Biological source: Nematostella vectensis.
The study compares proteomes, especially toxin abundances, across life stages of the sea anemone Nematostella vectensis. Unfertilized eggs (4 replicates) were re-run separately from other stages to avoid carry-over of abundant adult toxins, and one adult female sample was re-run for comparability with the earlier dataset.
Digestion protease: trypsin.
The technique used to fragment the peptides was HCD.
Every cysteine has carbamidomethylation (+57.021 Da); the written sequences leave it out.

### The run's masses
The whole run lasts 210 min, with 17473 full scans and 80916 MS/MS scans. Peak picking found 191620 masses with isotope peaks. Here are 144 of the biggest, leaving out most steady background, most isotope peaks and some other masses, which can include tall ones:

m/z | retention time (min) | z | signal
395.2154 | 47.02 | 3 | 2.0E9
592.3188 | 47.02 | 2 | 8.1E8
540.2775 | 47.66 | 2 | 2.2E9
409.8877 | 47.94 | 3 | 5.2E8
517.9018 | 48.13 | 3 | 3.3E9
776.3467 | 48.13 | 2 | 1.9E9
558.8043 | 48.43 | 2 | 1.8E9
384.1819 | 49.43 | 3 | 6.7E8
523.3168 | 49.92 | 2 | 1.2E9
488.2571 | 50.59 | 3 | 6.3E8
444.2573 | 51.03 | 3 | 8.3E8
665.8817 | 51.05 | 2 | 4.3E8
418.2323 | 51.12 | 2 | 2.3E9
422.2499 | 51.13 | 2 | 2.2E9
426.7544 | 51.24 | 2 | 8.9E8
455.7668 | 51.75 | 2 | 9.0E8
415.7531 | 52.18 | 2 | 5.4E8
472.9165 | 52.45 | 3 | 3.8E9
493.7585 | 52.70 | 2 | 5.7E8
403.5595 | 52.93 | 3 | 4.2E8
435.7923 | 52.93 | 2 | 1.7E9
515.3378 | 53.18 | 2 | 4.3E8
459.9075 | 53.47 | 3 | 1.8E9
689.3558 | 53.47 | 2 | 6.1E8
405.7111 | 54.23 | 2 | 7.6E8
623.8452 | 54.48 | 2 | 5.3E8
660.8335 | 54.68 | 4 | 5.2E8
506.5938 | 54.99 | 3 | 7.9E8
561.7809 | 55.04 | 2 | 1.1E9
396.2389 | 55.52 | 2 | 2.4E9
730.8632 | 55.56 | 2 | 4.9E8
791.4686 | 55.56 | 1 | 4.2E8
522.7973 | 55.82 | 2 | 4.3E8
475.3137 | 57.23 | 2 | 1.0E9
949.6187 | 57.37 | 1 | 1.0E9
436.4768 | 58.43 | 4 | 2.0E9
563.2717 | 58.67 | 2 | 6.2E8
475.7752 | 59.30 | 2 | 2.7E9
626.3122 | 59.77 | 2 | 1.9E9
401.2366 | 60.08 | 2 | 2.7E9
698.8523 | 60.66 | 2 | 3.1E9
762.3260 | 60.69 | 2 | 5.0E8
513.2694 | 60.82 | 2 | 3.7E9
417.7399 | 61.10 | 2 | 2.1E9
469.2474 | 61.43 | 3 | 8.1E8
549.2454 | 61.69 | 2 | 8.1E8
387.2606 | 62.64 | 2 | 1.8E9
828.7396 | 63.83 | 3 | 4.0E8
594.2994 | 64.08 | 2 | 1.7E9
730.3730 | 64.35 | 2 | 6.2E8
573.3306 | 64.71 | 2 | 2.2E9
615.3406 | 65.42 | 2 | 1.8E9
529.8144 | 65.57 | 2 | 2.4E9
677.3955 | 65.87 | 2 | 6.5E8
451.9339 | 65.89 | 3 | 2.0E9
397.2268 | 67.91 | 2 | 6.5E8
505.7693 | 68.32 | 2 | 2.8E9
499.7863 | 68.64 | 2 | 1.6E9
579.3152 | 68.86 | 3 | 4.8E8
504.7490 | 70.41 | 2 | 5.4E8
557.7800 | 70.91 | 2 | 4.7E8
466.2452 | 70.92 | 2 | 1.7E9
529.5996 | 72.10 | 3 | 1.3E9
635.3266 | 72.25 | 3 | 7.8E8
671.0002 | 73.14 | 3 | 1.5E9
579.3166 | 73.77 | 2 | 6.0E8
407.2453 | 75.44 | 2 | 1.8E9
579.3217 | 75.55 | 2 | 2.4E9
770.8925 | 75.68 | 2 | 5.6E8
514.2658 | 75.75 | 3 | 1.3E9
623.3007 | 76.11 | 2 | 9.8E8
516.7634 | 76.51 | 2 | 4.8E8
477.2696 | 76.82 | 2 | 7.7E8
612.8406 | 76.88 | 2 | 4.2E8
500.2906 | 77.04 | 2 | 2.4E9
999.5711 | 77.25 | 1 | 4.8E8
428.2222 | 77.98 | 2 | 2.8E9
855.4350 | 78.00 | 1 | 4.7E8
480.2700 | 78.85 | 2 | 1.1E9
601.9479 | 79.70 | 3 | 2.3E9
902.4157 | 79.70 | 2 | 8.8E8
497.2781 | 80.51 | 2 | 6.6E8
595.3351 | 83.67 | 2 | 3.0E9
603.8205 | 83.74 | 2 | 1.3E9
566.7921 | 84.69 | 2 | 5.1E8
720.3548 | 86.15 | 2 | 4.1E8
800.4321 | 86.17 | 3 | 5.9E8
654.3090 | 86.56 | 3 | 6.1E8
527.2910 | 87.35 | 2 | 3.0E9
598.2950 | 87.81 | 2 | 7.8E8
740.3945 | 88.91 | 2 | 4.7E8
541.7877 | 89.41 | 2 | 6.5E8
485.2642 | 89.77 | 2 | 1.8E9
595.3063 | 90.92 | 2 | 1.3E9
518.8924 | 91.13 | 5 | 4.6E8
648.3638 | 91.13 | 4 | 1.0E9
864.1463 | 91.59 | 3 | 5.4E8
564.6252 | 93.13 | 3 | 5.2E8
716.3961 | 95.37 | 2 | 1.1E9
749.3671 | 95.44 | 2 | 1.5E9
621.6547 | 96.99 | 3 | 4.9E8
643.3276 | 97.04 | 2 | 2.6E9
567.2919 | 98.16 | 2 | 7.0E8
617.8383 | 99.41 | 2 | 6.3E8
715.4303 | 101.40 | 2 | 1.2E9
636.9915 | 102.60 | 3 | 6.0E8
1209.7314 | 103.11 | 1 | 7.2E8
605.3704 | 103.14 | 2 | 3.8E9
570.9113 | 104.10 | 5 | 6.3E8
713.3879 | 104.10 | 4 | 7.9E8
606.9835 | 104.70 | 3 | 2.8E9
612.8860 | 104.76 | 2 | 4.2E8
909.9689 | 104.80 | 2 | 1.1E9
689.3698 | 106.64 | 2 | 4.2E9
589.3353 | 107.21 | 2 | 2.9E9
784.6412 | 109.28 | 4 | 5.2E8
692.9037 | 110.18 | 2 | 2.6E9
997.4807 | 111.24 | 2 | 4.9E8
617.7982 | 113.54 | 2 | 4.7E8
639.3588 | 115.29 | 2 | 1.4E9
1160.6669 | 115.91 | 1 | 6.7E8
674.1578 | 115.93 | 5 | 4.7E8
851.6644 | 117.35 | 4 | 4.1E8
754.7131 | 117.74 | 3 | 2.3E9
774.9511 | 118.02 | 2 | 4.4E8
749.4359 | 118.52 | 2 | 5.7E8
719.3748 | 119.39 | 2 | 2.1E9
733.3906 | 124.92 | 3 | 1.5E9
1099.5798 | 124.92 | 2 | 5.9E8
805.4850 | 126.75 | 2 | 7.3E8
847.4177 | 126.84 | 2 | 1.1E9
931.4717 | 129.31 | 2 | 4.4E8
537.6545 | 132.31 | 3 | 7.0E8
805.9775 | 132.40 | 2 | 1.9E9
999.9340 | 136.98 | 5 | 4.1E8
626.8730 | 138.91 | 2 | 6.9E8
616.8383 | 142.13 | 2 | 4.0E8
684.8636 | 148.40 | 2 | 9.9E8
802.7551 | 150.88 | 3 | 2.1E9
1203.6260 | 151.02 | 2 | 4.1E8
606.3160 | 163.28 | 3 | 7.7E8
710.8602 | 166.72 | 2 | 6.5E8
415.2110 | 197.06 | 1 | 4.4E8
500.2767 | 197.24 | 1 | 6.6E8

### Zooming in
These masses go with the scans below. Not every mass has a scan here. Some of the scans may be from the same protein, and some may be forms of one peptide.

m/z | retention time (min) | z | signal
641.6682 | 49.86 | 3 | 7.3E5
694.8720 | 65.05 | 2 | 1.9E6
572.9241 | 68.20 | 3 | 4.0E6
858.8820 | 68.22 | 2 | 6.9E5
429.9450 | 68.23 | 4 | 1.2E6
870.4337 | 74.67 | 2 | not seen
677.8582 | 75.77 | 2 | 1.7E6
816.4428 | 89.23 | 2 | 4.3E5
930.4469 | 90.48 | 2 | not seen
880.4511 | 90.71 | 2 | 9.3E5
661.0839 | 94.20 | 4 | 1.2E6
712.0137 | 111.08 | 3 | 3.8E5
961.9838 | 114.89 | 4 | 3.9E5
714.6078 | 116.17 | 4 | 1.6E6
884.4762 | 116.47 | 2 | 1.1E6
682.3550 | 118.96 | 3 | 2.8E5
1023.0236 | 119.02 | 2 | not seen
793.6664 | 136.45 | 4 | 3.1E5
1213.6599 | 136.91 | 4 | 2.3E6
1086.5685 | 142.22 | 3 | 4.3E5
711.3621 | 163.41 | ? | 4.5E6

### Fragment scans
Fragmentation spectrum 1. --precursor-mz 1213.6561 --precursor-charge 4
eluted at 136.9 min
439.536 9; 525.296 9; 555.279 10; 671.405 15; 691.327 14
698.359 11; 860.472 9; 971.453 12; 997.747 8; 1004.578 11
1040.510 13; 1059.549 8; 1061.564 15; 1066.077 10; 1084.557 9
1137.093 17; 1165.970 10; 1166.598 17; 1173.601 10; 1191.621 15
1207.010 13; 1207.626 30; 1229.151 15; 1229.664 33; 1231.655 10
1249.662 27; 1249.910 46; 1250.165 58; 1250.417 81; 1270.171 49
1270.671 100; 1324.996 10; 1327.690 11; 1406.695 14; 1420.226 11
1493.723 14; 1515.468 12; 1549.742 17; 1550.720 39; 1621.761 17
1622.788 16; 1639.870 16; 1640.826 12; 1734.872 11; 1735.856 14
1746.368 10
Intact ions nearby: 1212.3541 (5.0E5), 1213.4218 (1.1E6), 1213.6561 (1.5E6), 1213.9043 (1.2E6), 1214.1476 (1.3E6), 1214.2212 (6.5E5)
Hits: unknown

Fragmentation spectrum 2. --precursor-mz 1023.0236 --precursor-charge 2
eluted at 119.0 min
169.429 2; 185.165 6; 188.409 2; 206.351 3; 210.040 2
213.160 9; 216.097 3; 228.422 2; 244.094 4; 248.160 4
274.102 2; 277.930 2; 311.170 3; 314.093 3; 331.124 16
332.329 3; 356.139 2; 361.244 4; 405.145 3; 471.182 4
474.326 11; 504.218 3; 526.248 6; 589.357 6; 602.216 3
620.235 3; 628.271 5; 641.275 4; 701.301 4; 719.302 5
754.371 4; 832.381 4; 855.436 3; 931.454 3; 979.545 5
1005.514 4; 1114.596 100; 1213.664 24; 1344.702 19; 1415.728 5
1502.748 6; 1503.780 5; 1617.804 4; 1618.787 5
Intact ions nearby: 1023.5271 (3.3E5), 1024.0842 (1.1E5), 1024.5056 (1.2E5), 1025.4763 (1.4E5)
Hits: {"IVSQDSAMVPEEAVDLLTK": "99%"}
From: Transcription elongation factor (NEMVEDRAFT_v1g193553, A7SU34)
Peak assignments:
ion	m/z
a2	185.165
b2	213.160
int SQ	216.097
int QD	244.094
y2	248.160
int DSA	274.102
int SQD	331.124
y3	361.244
int DSAM	405.145
y4	474.326
b5-NH3	526.248
y5	589.357
int PEEAVD	641.275
b8	832.381
b9	931.454
y10	1114.596
y11	1213.664
y12	1344.702
y13	1415.728
y15	1617.804

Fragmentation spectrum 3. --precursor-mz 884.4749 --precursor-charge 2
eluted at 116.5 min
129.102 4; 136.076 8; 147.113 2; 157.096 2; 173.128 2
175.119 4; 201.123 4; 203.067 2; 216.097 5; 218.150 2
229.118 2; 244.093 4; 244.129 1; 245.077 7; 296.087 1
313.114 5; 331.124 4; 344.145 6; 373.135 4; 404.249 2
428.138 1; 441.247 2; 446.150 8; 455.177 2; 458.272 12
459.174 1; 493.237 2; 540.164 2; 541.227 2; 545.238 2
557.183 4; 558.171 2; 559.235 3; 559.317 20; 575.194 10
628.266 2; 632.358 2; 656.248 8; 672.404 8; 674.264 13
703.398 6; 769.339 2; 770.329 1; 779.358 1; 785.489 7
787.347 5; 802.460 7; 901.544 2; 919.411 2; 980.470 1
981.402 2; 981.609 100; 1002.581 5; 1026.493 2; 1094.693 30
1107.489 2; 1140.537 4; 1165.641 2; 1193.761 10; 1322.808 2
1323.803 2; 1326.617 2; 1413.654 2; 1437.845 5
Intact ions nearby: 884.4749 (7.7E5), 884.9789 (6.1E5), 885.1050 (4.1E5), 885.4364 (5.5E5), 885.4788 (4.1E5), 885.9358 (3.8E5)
Hits: {"DSQDEVLPVLITPVSR": "99%"}
From: G-protein coupled receptors family 1 profile domain-containing protein (NEMVEDRAFT_v1g244471, A7SDA7)
Peak assignments:
ion	m/z
y1	175.119
int EV-CO	201.123
b2	203.067
int SQ	216.097
int EV	229.118
int QD	244.093
int DE	245.077
b3-H2O	313.114
b3	331.124
int DEV	344.145
int QDE	373.135
b4-H2O	428.138
y4-NH3	441.247
b4	446.150
y4	458.272
b5-H2O	557.183
b5-NH3	558.171
y5	559.317
b5	575.194
b6-H2O	656.248
y6	672.404
b6	674.264
b7-H2O	769.339
y7	785.489
b7	787.347
y9	981.609
y10	1094.693
y11	1193.761
y12	1322.808
y12 iso1	1323.803
Probably mixed in: VGSLSWNCFLLSSGSR (2+), giving b2 157.096, b3 244.129, y5 493.237, y11 1326.617, y12 1413.654

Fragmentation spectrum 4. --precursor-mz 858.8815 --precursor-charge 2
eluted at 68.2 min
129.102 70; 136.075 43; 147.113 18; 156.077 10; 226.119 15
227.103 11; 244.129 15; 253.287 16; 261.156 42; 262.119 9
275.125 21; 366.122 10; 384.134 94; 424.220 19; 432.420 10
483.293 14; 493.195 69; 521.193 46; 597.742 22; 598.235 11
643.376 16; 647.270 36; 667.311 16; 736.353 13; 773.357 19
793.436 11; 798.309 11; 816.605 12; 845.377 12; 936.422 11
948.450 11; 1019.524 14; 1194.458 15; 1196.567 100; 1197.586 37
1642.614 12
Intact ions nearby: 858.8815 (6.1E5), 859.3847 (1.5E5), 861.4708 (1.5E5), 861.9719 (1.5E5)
Hits: {"MDHHPEWFNVYNK": "99%"}
From: 4a-hydroxytetrahydrobiopterin dehydratase (NEMVEDRAFT_v1g238606, A7RIT0)
Peak assignments:
ion	m/z
y1-H2O	129.102
imm. Y	136.075
y1	147.113
int PE	227.103
y2-NH3	244.129
y2	261.156
int FN	262.119
int HH	275.125
b3-H2O	366.122
b3	384.134
y3	424.220
a4	493.195
b4	521.193
b9^2+	597.742
b10^2+	647.270
y10^2+	667.311
int PEWFNV	773.357
b9	1194.458
y9	1196.567

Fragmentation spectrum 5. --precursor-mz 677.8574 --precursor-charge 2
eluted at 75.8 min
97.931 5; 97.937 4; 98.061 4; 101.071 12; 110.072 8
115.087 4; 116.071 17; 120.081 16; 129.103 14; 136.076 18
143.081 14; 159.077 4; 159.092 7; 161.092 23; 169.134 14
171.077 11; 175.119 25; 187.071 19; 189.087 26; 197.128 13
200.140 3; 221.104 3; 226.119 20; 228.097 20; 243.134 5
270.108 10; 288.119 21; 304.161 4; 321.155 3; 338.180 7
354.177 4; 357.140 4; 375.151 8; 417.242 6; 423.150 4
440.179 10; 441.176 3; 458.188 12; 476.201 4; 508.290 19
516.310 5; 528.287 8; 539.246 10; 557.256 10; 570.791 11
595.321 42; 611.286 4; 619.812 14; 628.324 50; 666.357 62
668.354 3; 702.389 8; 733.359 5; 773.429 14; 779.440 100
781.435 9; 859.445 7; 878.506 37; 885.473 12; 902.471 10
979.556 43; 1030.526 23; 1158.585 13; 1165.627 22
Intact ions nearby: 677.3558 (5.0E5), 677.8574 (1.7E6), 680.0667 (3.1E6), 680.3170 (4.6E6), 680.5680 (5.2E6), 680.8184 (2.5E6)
Hits: {"STGETVLASGLYR with an M+1 precursor": "99%"}
From: Mini-chromosome maintenance complex-binding protein (NEMVEDRAFT_v1g160748, A7RN02)
Peak assignments:
ion	m/z
imm. Y	136.076
int TG	159.077
a2	161.092
b2-H2O	171.077
y1	175.119
int GE	187.071
b2	189.087
b3-H2O	228.097
int TGE-H2O	270.108
int TGE	288.119
y2-NH3	321.155
y2	338.180
b4-H2O	357.140
b4	375.151
b5-H2O	458.188
b5	476.201
y4	508.290
b6-H2O	557.256
y5	595.321
y6	666.357
parent-H2O^2+	668.354
y7	779.440
y8	878.506
y9	979.556
y11	1165.627

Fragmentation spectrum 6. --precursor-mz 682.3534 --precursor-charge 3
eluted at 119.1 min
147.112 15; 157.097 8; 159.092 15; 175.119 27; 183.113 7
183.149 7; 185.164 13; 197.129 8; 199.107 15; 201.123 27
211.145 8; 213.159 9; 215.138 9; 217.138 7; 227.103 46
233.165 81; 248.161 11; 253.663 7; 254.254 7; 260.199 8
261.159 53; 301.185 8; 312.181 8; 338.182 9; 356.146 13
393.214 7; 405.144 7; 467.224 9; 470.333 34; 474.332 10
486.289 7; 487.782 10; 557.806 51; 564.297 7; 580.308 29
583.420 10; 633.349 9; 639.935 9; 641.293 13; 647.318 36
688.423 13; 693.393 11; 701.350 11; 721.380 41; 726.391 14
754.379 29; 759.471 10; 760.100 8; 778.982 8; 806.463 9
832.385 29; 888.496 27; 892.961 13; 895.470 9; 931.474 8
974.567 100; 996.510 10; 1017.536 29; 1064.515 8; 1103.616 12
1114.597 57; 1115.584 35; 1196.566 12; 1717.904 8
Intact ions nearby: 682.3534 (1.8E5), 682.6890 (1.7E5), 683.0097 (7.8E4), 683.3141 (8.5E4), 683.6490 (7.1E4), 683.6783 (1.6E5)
The same neutral mass as scan 2, at another charge and at about the same time. Recurring here: scan 2's b2, b8, y2, y4 and y10.
Hits: {"IVSQDSAMVPEEAVDLLTK": "99%"}
From: Transcription elongation factor (NEMVEDRAFT_v1g193553, A7SU34)
Peak assignments:
ion	m/z
y1	147.112
a2	185.164
b2	213.159
y2	248.161
int PEE	356.146
int DSAM	405.144
y4	474.332
y10^2+	557.806
y6	688.423
b7	701.350
y7	759.471
b8	832.385
y8	888.496
y9	1017.536
y10	1114.597

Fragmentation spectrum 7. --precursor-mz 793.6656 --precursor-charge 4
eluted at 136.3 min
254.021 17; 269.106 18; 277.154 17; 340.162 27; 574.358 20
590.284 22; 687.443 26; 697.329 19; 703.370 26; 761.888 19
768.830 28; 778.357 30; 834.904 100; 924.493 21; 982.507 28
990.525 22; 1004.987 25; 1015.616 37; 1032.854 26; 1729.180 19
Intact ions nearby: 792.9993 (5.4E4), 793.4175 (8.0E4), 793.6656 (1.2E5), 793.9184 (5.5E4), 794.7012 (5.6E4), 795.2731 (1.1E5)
Hits: {"HMVYADDTSALHTILPNQFGASLLNSLLK with an M+2 precursor": "55%"}
From: G-protein coupled receptors family 1 profile domain-containing protein (NEMVEDRAFT_v1g244471, A7SDA7), if the peptide is right
Peak assignments:
ion	m/z
b2	269.106
int PNQ	340.162
y5	574.358
y6	687.443
b14^2+	778.357
b15^2+	834.904
y10	1015.616

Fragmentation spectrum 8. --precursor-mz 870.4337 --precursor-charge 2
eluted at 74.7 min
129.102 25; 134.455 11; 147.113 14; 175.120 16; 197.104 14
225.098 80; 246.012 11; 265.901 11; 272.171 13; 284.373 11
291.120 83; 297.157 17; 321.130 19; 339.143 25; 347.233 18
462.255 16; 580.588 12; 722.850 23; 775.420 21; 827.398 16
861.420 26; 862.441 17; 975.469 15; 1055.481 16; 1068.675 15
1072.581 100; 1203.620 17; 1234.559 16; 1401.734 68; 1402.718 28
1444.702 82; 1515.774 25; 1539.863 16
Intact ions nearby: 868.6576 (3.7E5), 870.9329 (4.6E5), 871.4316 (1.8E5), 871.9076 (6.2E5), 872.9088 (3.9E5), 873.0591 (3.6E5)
Hits: {"HSNPTMPTVLAEDSLK": "99%"}
From: Mini-chromosome maintenance complex-binding protein (NEMVEDRAFT_v1g160748, A7RN02)
Peak assignments:
ion	m/z
y1-H2O	129.102
y1	147.113
a2	197.104
b2	225.098
b3-H2O	321.130
b3	339.143
y3	347.233
y4	462.255
y7	775.420
parent-H2O^2+	861.420
y10	1072.581
y11	1203.620
y13	1401.734
y14	1515.774

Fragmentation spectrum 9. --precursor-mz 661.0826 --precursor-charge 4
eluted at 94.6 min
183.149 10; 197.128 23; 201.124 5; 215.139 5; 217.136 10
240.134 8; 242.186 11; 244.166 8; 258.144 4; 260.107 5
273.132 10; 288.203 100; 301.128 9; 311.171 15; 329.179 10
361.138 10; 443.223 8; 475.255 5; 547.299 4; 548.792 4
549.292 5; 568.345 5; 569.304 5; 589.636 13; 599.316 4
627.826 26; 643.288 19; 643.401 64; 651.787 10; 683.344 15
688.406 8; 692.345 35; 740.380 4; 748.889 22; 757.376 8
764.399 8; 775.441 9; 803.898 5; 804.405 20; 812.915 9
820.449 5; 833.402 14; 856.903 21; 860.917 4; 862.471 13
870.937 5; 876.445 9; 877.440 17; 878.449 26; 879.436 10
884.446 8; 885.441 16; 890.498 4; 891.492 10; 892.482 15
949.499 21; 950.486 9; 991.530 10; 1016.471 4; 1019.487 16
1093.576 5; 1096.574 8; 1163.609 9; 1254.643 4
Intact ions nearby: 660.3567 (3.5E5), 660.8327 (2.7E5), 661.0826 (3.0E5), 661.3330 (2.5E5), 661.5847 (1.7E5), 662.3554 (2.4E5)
Hits: {"VKENSAQQMQIEGTFSSSGETVKR": "40%"}
Peak assignments:
ion	m/z
b8^2+	443.223
y10^2+	549.292
y14-H2O^2+	740.380
b7	757.376
y15-H2O^2+	804.405
b8	885.441
y9	950.486
b9	1016.471

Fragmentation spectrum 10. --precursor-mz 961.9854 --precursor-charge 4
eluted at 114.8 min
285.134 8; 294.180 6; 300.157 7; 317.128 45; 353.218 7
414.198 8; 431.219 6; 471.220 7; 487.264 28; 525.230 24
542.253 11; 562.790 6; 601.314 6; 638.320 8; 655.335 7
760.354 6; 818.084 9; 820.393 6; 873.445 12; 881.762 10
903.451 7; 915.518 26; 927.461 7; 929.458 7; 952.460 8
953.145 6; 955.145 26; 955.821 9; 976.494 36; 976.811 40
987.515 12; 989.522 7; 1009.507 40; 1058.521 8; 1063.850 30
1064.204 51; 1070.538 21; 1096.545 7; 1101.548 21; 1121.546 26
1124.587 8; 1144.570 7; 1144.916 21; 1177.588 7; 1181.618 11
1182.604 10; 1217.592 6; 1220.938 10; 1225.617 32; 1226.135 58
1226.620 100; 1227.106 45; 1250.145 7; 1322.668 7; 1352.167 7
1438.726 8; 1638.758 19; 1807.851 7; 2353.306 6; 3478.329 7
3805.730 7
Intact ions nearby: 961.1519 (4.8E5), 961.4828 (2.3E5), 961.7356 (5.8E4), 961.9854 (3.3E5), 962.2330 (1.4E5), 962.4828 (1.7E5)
Hits: {"ALDNQLYVATISPARDDNATYIAWGHSTVVNPWGK with an M+1 precursor": "90%"}
From: omega-amidase (NEMVEDRAFT_v1g139747, A7T002)
Peak assignments:
ion	m/z
b3	300.157
b4	414.198
int LDNQ	471.220
y4	487.264
b5-NH3	525.230
b5	542.253
y10^2+	562.790
y5	601.314
b6-NH3	638.320
b6	655.335
b26^3+	953.145
y27^3+	976.494
y9	987.515
y28^3+	1009.507
y19^2+	1058.521
y29^3+	1063.850
y30^3+	1101.548
y10	1124.587
y11	1181.618
b25-NH3^2+	1352.167
y13	1438.726

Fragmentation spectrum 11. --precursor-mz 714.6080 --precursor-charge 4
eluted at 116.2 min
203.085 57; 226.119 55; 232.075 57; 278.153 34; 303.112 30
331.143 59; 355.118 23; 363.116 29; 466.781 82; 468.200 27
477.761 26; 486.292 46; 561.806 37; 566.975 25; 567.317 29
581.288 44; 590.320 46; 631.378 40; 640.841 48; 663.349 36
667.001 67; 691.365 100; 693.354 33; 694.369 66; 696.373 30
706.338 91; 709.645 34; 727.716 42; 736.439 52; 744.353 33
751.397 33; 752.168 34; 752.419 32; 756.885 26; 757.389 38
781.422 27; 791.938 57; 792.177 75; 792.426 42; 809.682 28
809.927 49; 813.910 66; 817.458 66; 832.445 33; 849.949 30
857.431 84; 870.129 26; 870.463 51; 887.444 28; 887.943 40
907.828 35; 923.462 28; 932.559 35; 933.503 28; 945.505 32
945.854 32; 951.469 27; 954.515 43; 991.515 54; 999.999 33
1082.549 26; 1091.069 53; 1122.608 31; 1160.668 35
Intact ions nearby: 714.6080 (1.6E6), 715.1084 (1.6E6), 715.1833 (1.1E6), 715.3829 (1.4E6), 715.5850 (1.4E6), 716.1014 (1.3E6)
Hits: {"GCHLLLYPGAFNMTTGPAHWELLTR": "99%"}
From: omega-amidase (NEMVEDRAFT_v1g139747, A7T002)
Peak assignments:
ion	m/z
int PGA	226.119
b3	355.118
b4	468.200
y7^2+	477.761
y9^2+	561.806
b5	581.288
y10^2+	590.320
y5	631.378
y11^2+	640.841
y18^3+	667.001
y12^2+	691.365
b6	694.369
y13^2+	756.885
y13^2+ iso1	757.389
y14^2+	813.910
y6	817.458
b7	857.431
y15^2+	887.444
y15^2+ iso1	887.943
y7	954.515
y18^2+	999.999
b10	1082.549
y9	1122.608

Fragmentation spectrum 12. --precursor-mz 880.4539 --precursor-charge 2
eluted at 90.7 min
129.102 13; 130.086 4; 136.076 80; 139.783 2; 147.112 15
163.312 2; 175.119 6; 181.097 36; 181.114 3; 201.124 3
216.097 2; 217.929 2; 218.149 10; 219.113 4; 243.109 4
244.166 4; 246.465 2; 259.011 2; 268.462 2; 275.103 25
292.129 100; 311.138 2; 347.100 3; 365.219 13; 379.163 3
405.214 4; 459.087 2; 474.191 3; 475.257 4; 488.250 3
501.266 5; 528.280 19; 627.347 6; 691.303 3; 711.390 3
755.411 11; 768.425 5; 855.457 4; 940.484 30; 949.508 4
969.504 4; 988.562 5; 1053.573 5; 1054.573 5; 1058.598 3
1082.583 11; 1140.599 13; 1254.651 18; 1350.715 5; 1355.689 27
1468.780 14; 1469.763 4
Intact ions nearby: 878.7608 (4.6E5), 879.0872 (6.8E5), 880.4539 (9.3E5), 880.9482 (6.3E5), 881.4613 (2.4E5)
Hits: {"YQITNSLGQQVYFAK": "99%"}
From: Phospholipid scramblase (NEMVEDRAFT_v1g194606, A7SXP9)
Peak assignments:
ion	m/z
y1-H2O	129.102
y1-NH3	130.086
imm. Y	136.076
y1	147.112
y2-NH3	201.124
int TN	216.097
y2	218.149
int FA	219.113
b2-NH3	275.103
b2	292.129
int YF	311.138
y3	365.219
b3	405.214
b4-H2O	488.250
y4	528.280
y5	627.347
y6	755.411
y8	940.484
y9	1053.573
y9 iso1	1054.573
y10	1140.599
y11	1254.651
y12	1355.689
y13	1468.780

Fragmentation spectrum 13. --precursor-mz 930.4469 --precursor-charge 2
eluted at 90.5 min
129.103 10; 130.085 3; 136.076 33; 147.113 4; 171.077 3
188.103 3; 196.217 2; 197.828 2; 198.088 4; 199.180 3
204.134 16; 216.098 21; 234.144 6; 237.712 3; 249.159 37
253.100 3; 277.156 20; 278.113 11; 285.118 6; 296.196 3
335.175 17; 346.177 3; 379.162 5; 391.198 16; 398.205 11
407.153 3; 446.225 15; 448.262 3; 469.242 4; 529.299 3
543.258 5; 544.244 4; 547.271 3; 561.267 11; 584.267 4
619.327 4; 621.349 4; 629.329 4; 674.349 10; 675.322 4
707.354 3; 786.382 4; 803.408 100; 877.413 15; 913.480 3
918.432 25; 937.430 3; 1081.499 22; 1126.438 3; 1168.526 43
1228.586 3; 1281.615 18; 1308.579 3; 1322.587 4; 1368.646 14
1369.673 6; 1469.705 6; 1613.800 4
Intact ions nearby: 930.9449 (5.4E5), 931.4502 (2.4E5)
Hits: {"LYNTSLSYDPSGNLMGK": "99%"}
From: omega-amidase (NEMVEDRAFT_v1g139747, A7T002)
Peak assignments:
ion	m/z
y1-H2O	129.103
y1-NH3	130.085
imm. Y	136.076
y1	147.113
int NT-CO	188.103
int NT-H2O	198.088
y2	204.134
int NT	216.098
a2	249.159
b2	277.156
int YN	278.113
y3	335.175
int YNT	379.162
b3	391.198
y4	448.262
int PSGNL	469.242
b5-H2O	561.267
y6	619.327
b6-H2O	674.349
y8-NH3	786.382
y8	803.408
y9	918.432
y10	1081.499
y11	1168.526
y12	1281.615
y13	1368.646
y14	1469.705

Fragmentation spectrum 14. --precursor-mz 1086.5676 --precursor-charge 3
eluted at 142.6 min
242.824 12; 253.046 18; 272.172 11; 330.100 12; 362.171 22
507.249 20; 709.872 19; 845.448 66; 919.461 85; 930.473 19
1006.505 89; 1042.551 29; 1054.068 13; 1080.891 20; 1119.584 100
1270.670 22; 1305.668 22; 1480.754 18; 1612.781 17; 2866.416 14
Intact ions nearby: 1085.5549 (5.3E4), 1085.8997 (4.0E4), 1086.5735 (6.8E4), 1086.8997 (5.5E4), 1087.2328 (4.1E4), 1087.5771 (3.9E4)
Hits: {"LRPLSYPQTDVFLICFSVISPASFENVR with an M+2 precursor": "60%"}
From: Ras-related C3 botulinum toxin substrate 1 (NEMVEDRAFT_v1g172175, A7SMN7), if the peptide is right
Peak assignments:
ion	m/z
int DVF	362.171
y8	919.461
y9	1006.505
y10	1119.584
b11	1270.670
y12	1305.668
y14	1612.781

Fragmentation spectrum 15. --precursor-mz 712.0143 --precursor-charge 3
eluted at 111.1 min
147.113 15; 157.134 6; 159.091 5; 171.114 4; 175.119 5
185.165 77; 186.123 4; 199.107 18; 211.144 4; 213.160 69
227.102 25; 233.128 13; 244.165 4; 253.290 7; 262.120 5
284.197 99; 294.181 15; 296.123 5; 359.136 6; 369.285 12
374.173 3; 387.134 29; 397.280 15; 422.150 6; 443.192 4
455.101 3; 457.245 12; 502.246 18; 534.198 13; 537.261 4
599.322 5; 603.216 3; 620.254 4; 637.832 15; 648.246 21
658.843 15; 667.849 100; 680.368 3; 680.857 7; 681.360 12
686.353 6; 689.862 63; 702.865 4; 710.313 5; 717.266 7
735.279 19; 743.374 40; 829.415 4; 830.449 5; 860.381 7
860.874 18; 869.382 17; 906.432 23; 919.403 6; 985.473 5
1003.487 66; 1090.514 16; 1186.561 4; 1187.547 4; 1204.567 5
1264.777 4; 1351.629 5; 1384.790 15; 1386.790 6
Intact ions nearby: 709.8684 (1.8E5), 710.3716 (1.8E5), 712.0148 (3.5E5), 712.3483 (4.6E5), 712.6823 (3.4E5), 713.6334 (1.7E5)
Hits: {"IVALPECFNSPYGTQYFK": "99%"}
From: omega-amidase (NEMVEDRAFT_v1g139747, A7T002)
Peak assignments:
ion	m/z
y1	147.113
int VA	171.114
a2	185.165
int PE-CO	199.107
int LP	211.144
b2	213.160
int PE	227.102
int FN	262.120
b3	284.197
y2	294.181
a4	369.285
int PEC	387.134
b4	397.280
int CFN	422.150
y3	457.245
y8^2+	502.246
int PECF	534.198
int PECFN	648.246
y5	686.353
int PYGTQY	710.313
int PECFNS	735.279
y6	743.374
y14-H2O^2+	860.381
y14-NH3^2+	860.874
y14^2+	869.382
y7	906.432
y8-H2O	985.473
y8	1003.487
y9	1090.514
y10-H2O	1186.561
y10	1204.567
y11	1351.629

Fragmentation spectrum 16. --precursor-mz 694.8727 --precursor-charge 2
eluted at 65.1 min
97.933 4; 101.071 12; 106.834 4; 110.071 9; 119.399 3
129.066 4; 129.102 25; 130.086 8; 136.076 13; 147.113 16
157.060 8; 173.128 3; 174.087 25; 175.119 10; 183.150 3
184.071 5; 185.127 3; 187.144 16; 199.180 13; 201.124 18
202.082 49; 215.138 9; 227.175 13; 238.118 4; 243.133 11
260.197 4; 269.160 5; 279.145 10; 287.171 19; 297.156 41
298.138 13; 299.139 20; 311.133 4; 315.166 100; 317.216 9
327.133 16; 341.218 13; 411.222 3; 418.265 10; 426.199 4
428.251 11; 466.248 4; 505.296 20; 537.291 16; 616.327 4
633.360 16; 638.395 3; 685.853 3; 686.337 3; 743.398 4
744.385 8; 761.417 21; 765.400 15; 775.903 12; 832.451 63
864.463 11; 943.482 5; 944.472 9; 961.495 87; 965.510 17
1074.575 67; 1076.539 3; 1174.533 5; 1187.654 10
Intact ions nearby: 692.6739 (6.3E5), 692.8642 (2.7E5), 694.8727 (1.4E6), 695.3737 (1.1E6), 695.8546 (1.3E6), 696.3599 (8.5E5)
Hits: {"NSLLEAQQSTGLK": "99%"}
From: G-protein coupled receptors family 1 profile domain-containing protein (NEMVEDRAFT_v1g244471, A7SDA7)
Peak assignments:
ion	m/z
imm. Q	101.071
y1-H2O	129.102
y1-NH3	130.086
y1	147.113
int SL-CO	173.128
a2	174.087
b2-H2O	184.071
int LL-CO	199.180
int SL	201.124
b2	202.082
int LE-CO	215.138
int LL	227.175
int LE	243.133
y2	260.197
a3	287.171
b3-H2O	297.156
b3-NH3	298.138
b3	315.166
y3	317.216
b4-NH3	411.222
y4	418.265
b4	428.251
y5	505.296
y6-NH3	616.327
y6	633.360
y7-H2O	743.398
y7-NH3	744.385
y7	761.417
y8	832.451
y9-H2O	943.482
y9-NH3	944.472
y9	961.495
y10	1074.575
y11	1187.654
Probably mixed in: YYVTVIDAPGHR (2+), giving y1 175.119, b2 327.133, b3 426.199, y4 466.248, y5 537.291, y7 765.400, y8 864.463, y9 965.510

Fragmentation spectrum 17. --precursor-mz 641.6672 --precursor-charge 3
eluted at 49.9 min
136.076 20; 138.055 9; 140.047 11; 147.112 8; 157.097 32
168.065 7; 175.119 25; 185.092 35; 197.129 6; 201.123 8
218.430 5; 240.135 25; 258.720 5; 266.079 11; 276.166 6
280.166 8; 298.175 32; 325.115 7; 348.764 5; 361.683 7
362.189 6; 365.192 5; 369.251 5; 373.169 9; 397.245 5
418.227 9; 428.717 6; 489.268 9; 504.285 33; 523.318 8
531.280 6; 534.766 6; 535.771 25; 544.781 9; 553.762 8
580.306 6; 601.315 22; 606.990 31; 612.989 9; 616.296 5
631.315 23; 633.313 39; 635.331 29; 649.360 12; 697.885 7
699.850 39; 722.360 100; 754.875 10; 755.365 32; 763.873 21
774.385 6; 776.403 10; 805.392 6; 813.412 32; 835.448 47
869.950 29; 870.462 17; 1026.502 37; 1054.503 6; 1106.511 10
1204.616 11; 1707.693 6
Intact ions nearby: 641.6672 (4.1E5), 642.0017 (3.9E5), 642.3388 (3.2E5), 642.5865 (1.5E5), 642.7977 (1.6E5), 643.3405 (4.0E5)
Hits: {"SPLVQHGGPSQLSMSNKR": "99%"}
From: Mini-chromosome maintenance complex-binding protein (NEMVEDRAFT_v1g160748, A7RN02)
Peak assignments:
ion	m/z
a2	157.097
y1	175.119
b2	185.092
int LS	201.123
b3-H2O	280.166
b3	298.175
y6^2+	361.683
int VQH	365.192
a4	369.251
b4	397.245
y7^2+	418.227
b9-NH3^2+	428.717
y4	504.285
b11-H2O^2+	535.771
b11^2+	544.781
y16^3+	580.306
b12^2+	601.315
y12^2+	631.315
y5	635.331
y13^2+	699.850
y6	722.360
y14-H2O^2+	754.875
y14-NH3^2+	755.365
y14^2+	763.873
b8	776.403
y15^2+	813.412
y7	835.448
y16^2+	869.950
y11	1204.616

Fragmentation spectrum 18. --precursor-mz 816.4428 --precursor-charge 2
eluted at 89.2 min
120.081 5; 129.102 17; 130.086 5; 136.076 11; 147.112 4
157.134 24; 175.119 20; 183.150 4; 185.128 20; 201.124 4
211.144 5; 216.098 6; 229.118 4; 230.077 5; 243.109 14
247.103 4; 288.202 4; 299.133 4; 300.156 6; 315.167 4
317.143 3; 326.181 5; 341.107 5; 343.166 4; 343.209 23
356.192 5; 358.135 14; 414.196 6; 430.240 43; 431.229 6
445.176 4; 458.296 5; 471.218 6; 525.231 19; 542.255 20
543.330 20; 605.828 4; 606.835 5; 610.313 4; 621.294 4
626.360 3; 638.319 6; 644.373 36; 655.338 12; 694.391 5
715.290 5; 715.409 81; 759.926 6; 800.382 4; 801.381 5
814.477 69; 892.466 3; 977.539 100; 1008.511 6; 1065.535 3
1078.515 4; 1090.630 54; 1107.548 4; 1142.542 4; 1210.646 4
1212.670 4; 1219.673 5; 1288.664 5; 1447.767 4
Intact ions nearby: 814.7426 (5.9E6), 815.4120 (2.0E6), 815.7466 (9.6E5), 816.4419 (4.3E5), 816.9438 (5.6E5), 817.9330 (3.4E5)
Hits: {"ALDNQLYVATISPAR": "99%"}
From: omega-amidase (NEMVEDRAFT_v1g139747, A7T002)
Peak assignments:
ion	m/z
imm. Y	136.076
a2	157.134
y1	175.119
b2	185.128
int IS	201.124
int LD	229.118
int DN	230.077
int NQ	243.109
b3	300.156
y3-NH3	326.181
y3	343.209
int NQL	356.192
int DNQ	358.135
b4	414.196
y4	430.240
int LDNQ	471.218
b5-NH3	525.231
b5	542.255
y5	543.330
y6-H2O	626.360
b6-NH3	638.319
y6	644.373
b6	655.338
y7	715.409
b7-H2O	800.382
b7-NH3	801.381
y8	814.477
y9	977.539
y10	1090.630
y13	1447.767

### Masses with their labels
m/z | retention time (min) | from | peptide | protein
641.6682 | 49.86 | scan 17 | SPLVQHGGPSQLSMSNKR | Mini-chromosome maintenance complex-binding protein (A7RN02)
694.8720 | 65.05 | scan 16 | NSLLEAQQSTGLK | G-protein coupled receptors family 1 profile domain-containing protein (A7SDA7)
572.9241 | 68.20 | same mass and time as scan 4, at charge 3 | MDHHPEWFNVYNK | 4a-hydroxytetrahydrobiopterin dehydratase (A7RIT0)
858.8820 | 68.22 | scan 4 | MDHHPEWFNVYNK | 4a-hydroxytetrahydrobiopterin dehydratase (A7RIT0)
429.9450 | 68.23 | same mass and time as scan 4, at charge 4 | MDHHPEWFNVYNK | 4a-hydroxytetrahydrobiopterin dehydratase (A7RIT0)
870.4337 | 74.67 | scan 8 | HSNPTMPTVLAEDSLK | Mini-chromosome maintenance complex-binding protein (A7RN02)
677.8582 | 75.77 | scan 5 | STGETVLASGLYR with an M+1 precursor | Mini-chromosome maintenance complex-binding protein (A7RN02)
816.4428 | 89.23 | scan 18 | ALDNQLYVATISPAR | omega-amidase (A7T002)
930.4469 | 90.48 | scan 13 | LYNTSLSYDPSGNLMGK | omega-amidase (A7T002)
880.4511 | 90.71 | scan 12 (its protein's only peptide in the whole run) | YQITNSLGQQVYFAK | Phospholipid scramblase (A7SXP9) (rests on one peptide)
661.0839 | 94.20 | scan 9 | VKENSAQQMQIEGTFSSSGETVKR (only a guess) | -
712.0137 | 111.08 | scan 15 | IVALPECFNSPYGTQYFK | omega-amidase (A7T002)
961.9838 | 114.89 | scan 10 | ALDNQLYVATISPARDDNATYIAWGHSTVVNPWGK with an M+1 precursor | omega-amidase (A7T002)
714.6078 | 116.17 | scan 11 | GCHLLLYPGAFNMTTGPAHWELLTR | omega-amidase (A7T002)
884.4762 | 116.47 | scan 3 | DSQDEVLPVLITPVSR | G-protein coupled receptors family 1 profile domain-containing protein (A7SDA7)
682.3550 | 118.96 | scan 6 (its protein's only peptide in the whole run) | IVSQDSAMVPEEAVDLLTK | Transcription elongation factor (A7SU34) (rests on one peptide)
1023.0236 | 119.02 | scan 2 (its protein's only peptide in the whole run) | IVSQDSAMVPEEAVDLLTK | Transcription elongation factor (A7SU34) (rests on one peptide)
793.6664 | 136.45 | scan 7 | HMVYADDTSALHTILPNQFGASLLNSLLK with an M+2 precursor (uncertain) | G-protein coupled receptors family 1 profile domain-containing protein (A7SDA7), if the peptide is right
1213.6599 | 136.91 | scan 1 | unlabelled | -
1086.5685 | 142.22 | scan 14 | LRPLSYPQTDVFLICFSVISPASFENVR with an M+2 precursor (uncertain) | Ras-related C3 botulinum toxin substrate 1 (A7SMN7), if the peptide is right
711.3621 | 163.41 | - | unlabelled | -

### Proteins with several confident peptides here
- Scans 3 and 16: 2 peptides of G-protein coupled receptors family 1 profile domain-containing protein (NEMVEDRAFT_v1g244471, A7SDA7). These scans cover residues 615-627 and 693-708 of its 975 residues. Scan 7 may belong here too.
- Scans 5, 8 and 17: 3 peptides of Mini-chromosome maintenance complex-binding protein (NEMVEDRAFT_v1g160748, A7RN02). These scans cover residues 88-100, 146-163 and 312-327 of its 627 residues.
- Scans 10, 11, 13, 15 and 18: 5 peptides of omega-amidase (NEMVEDRAFT_v1g139747, A7T002). These scans cover residues 42-59, 98-114, 174-198 and 201-235 of its 279 residues.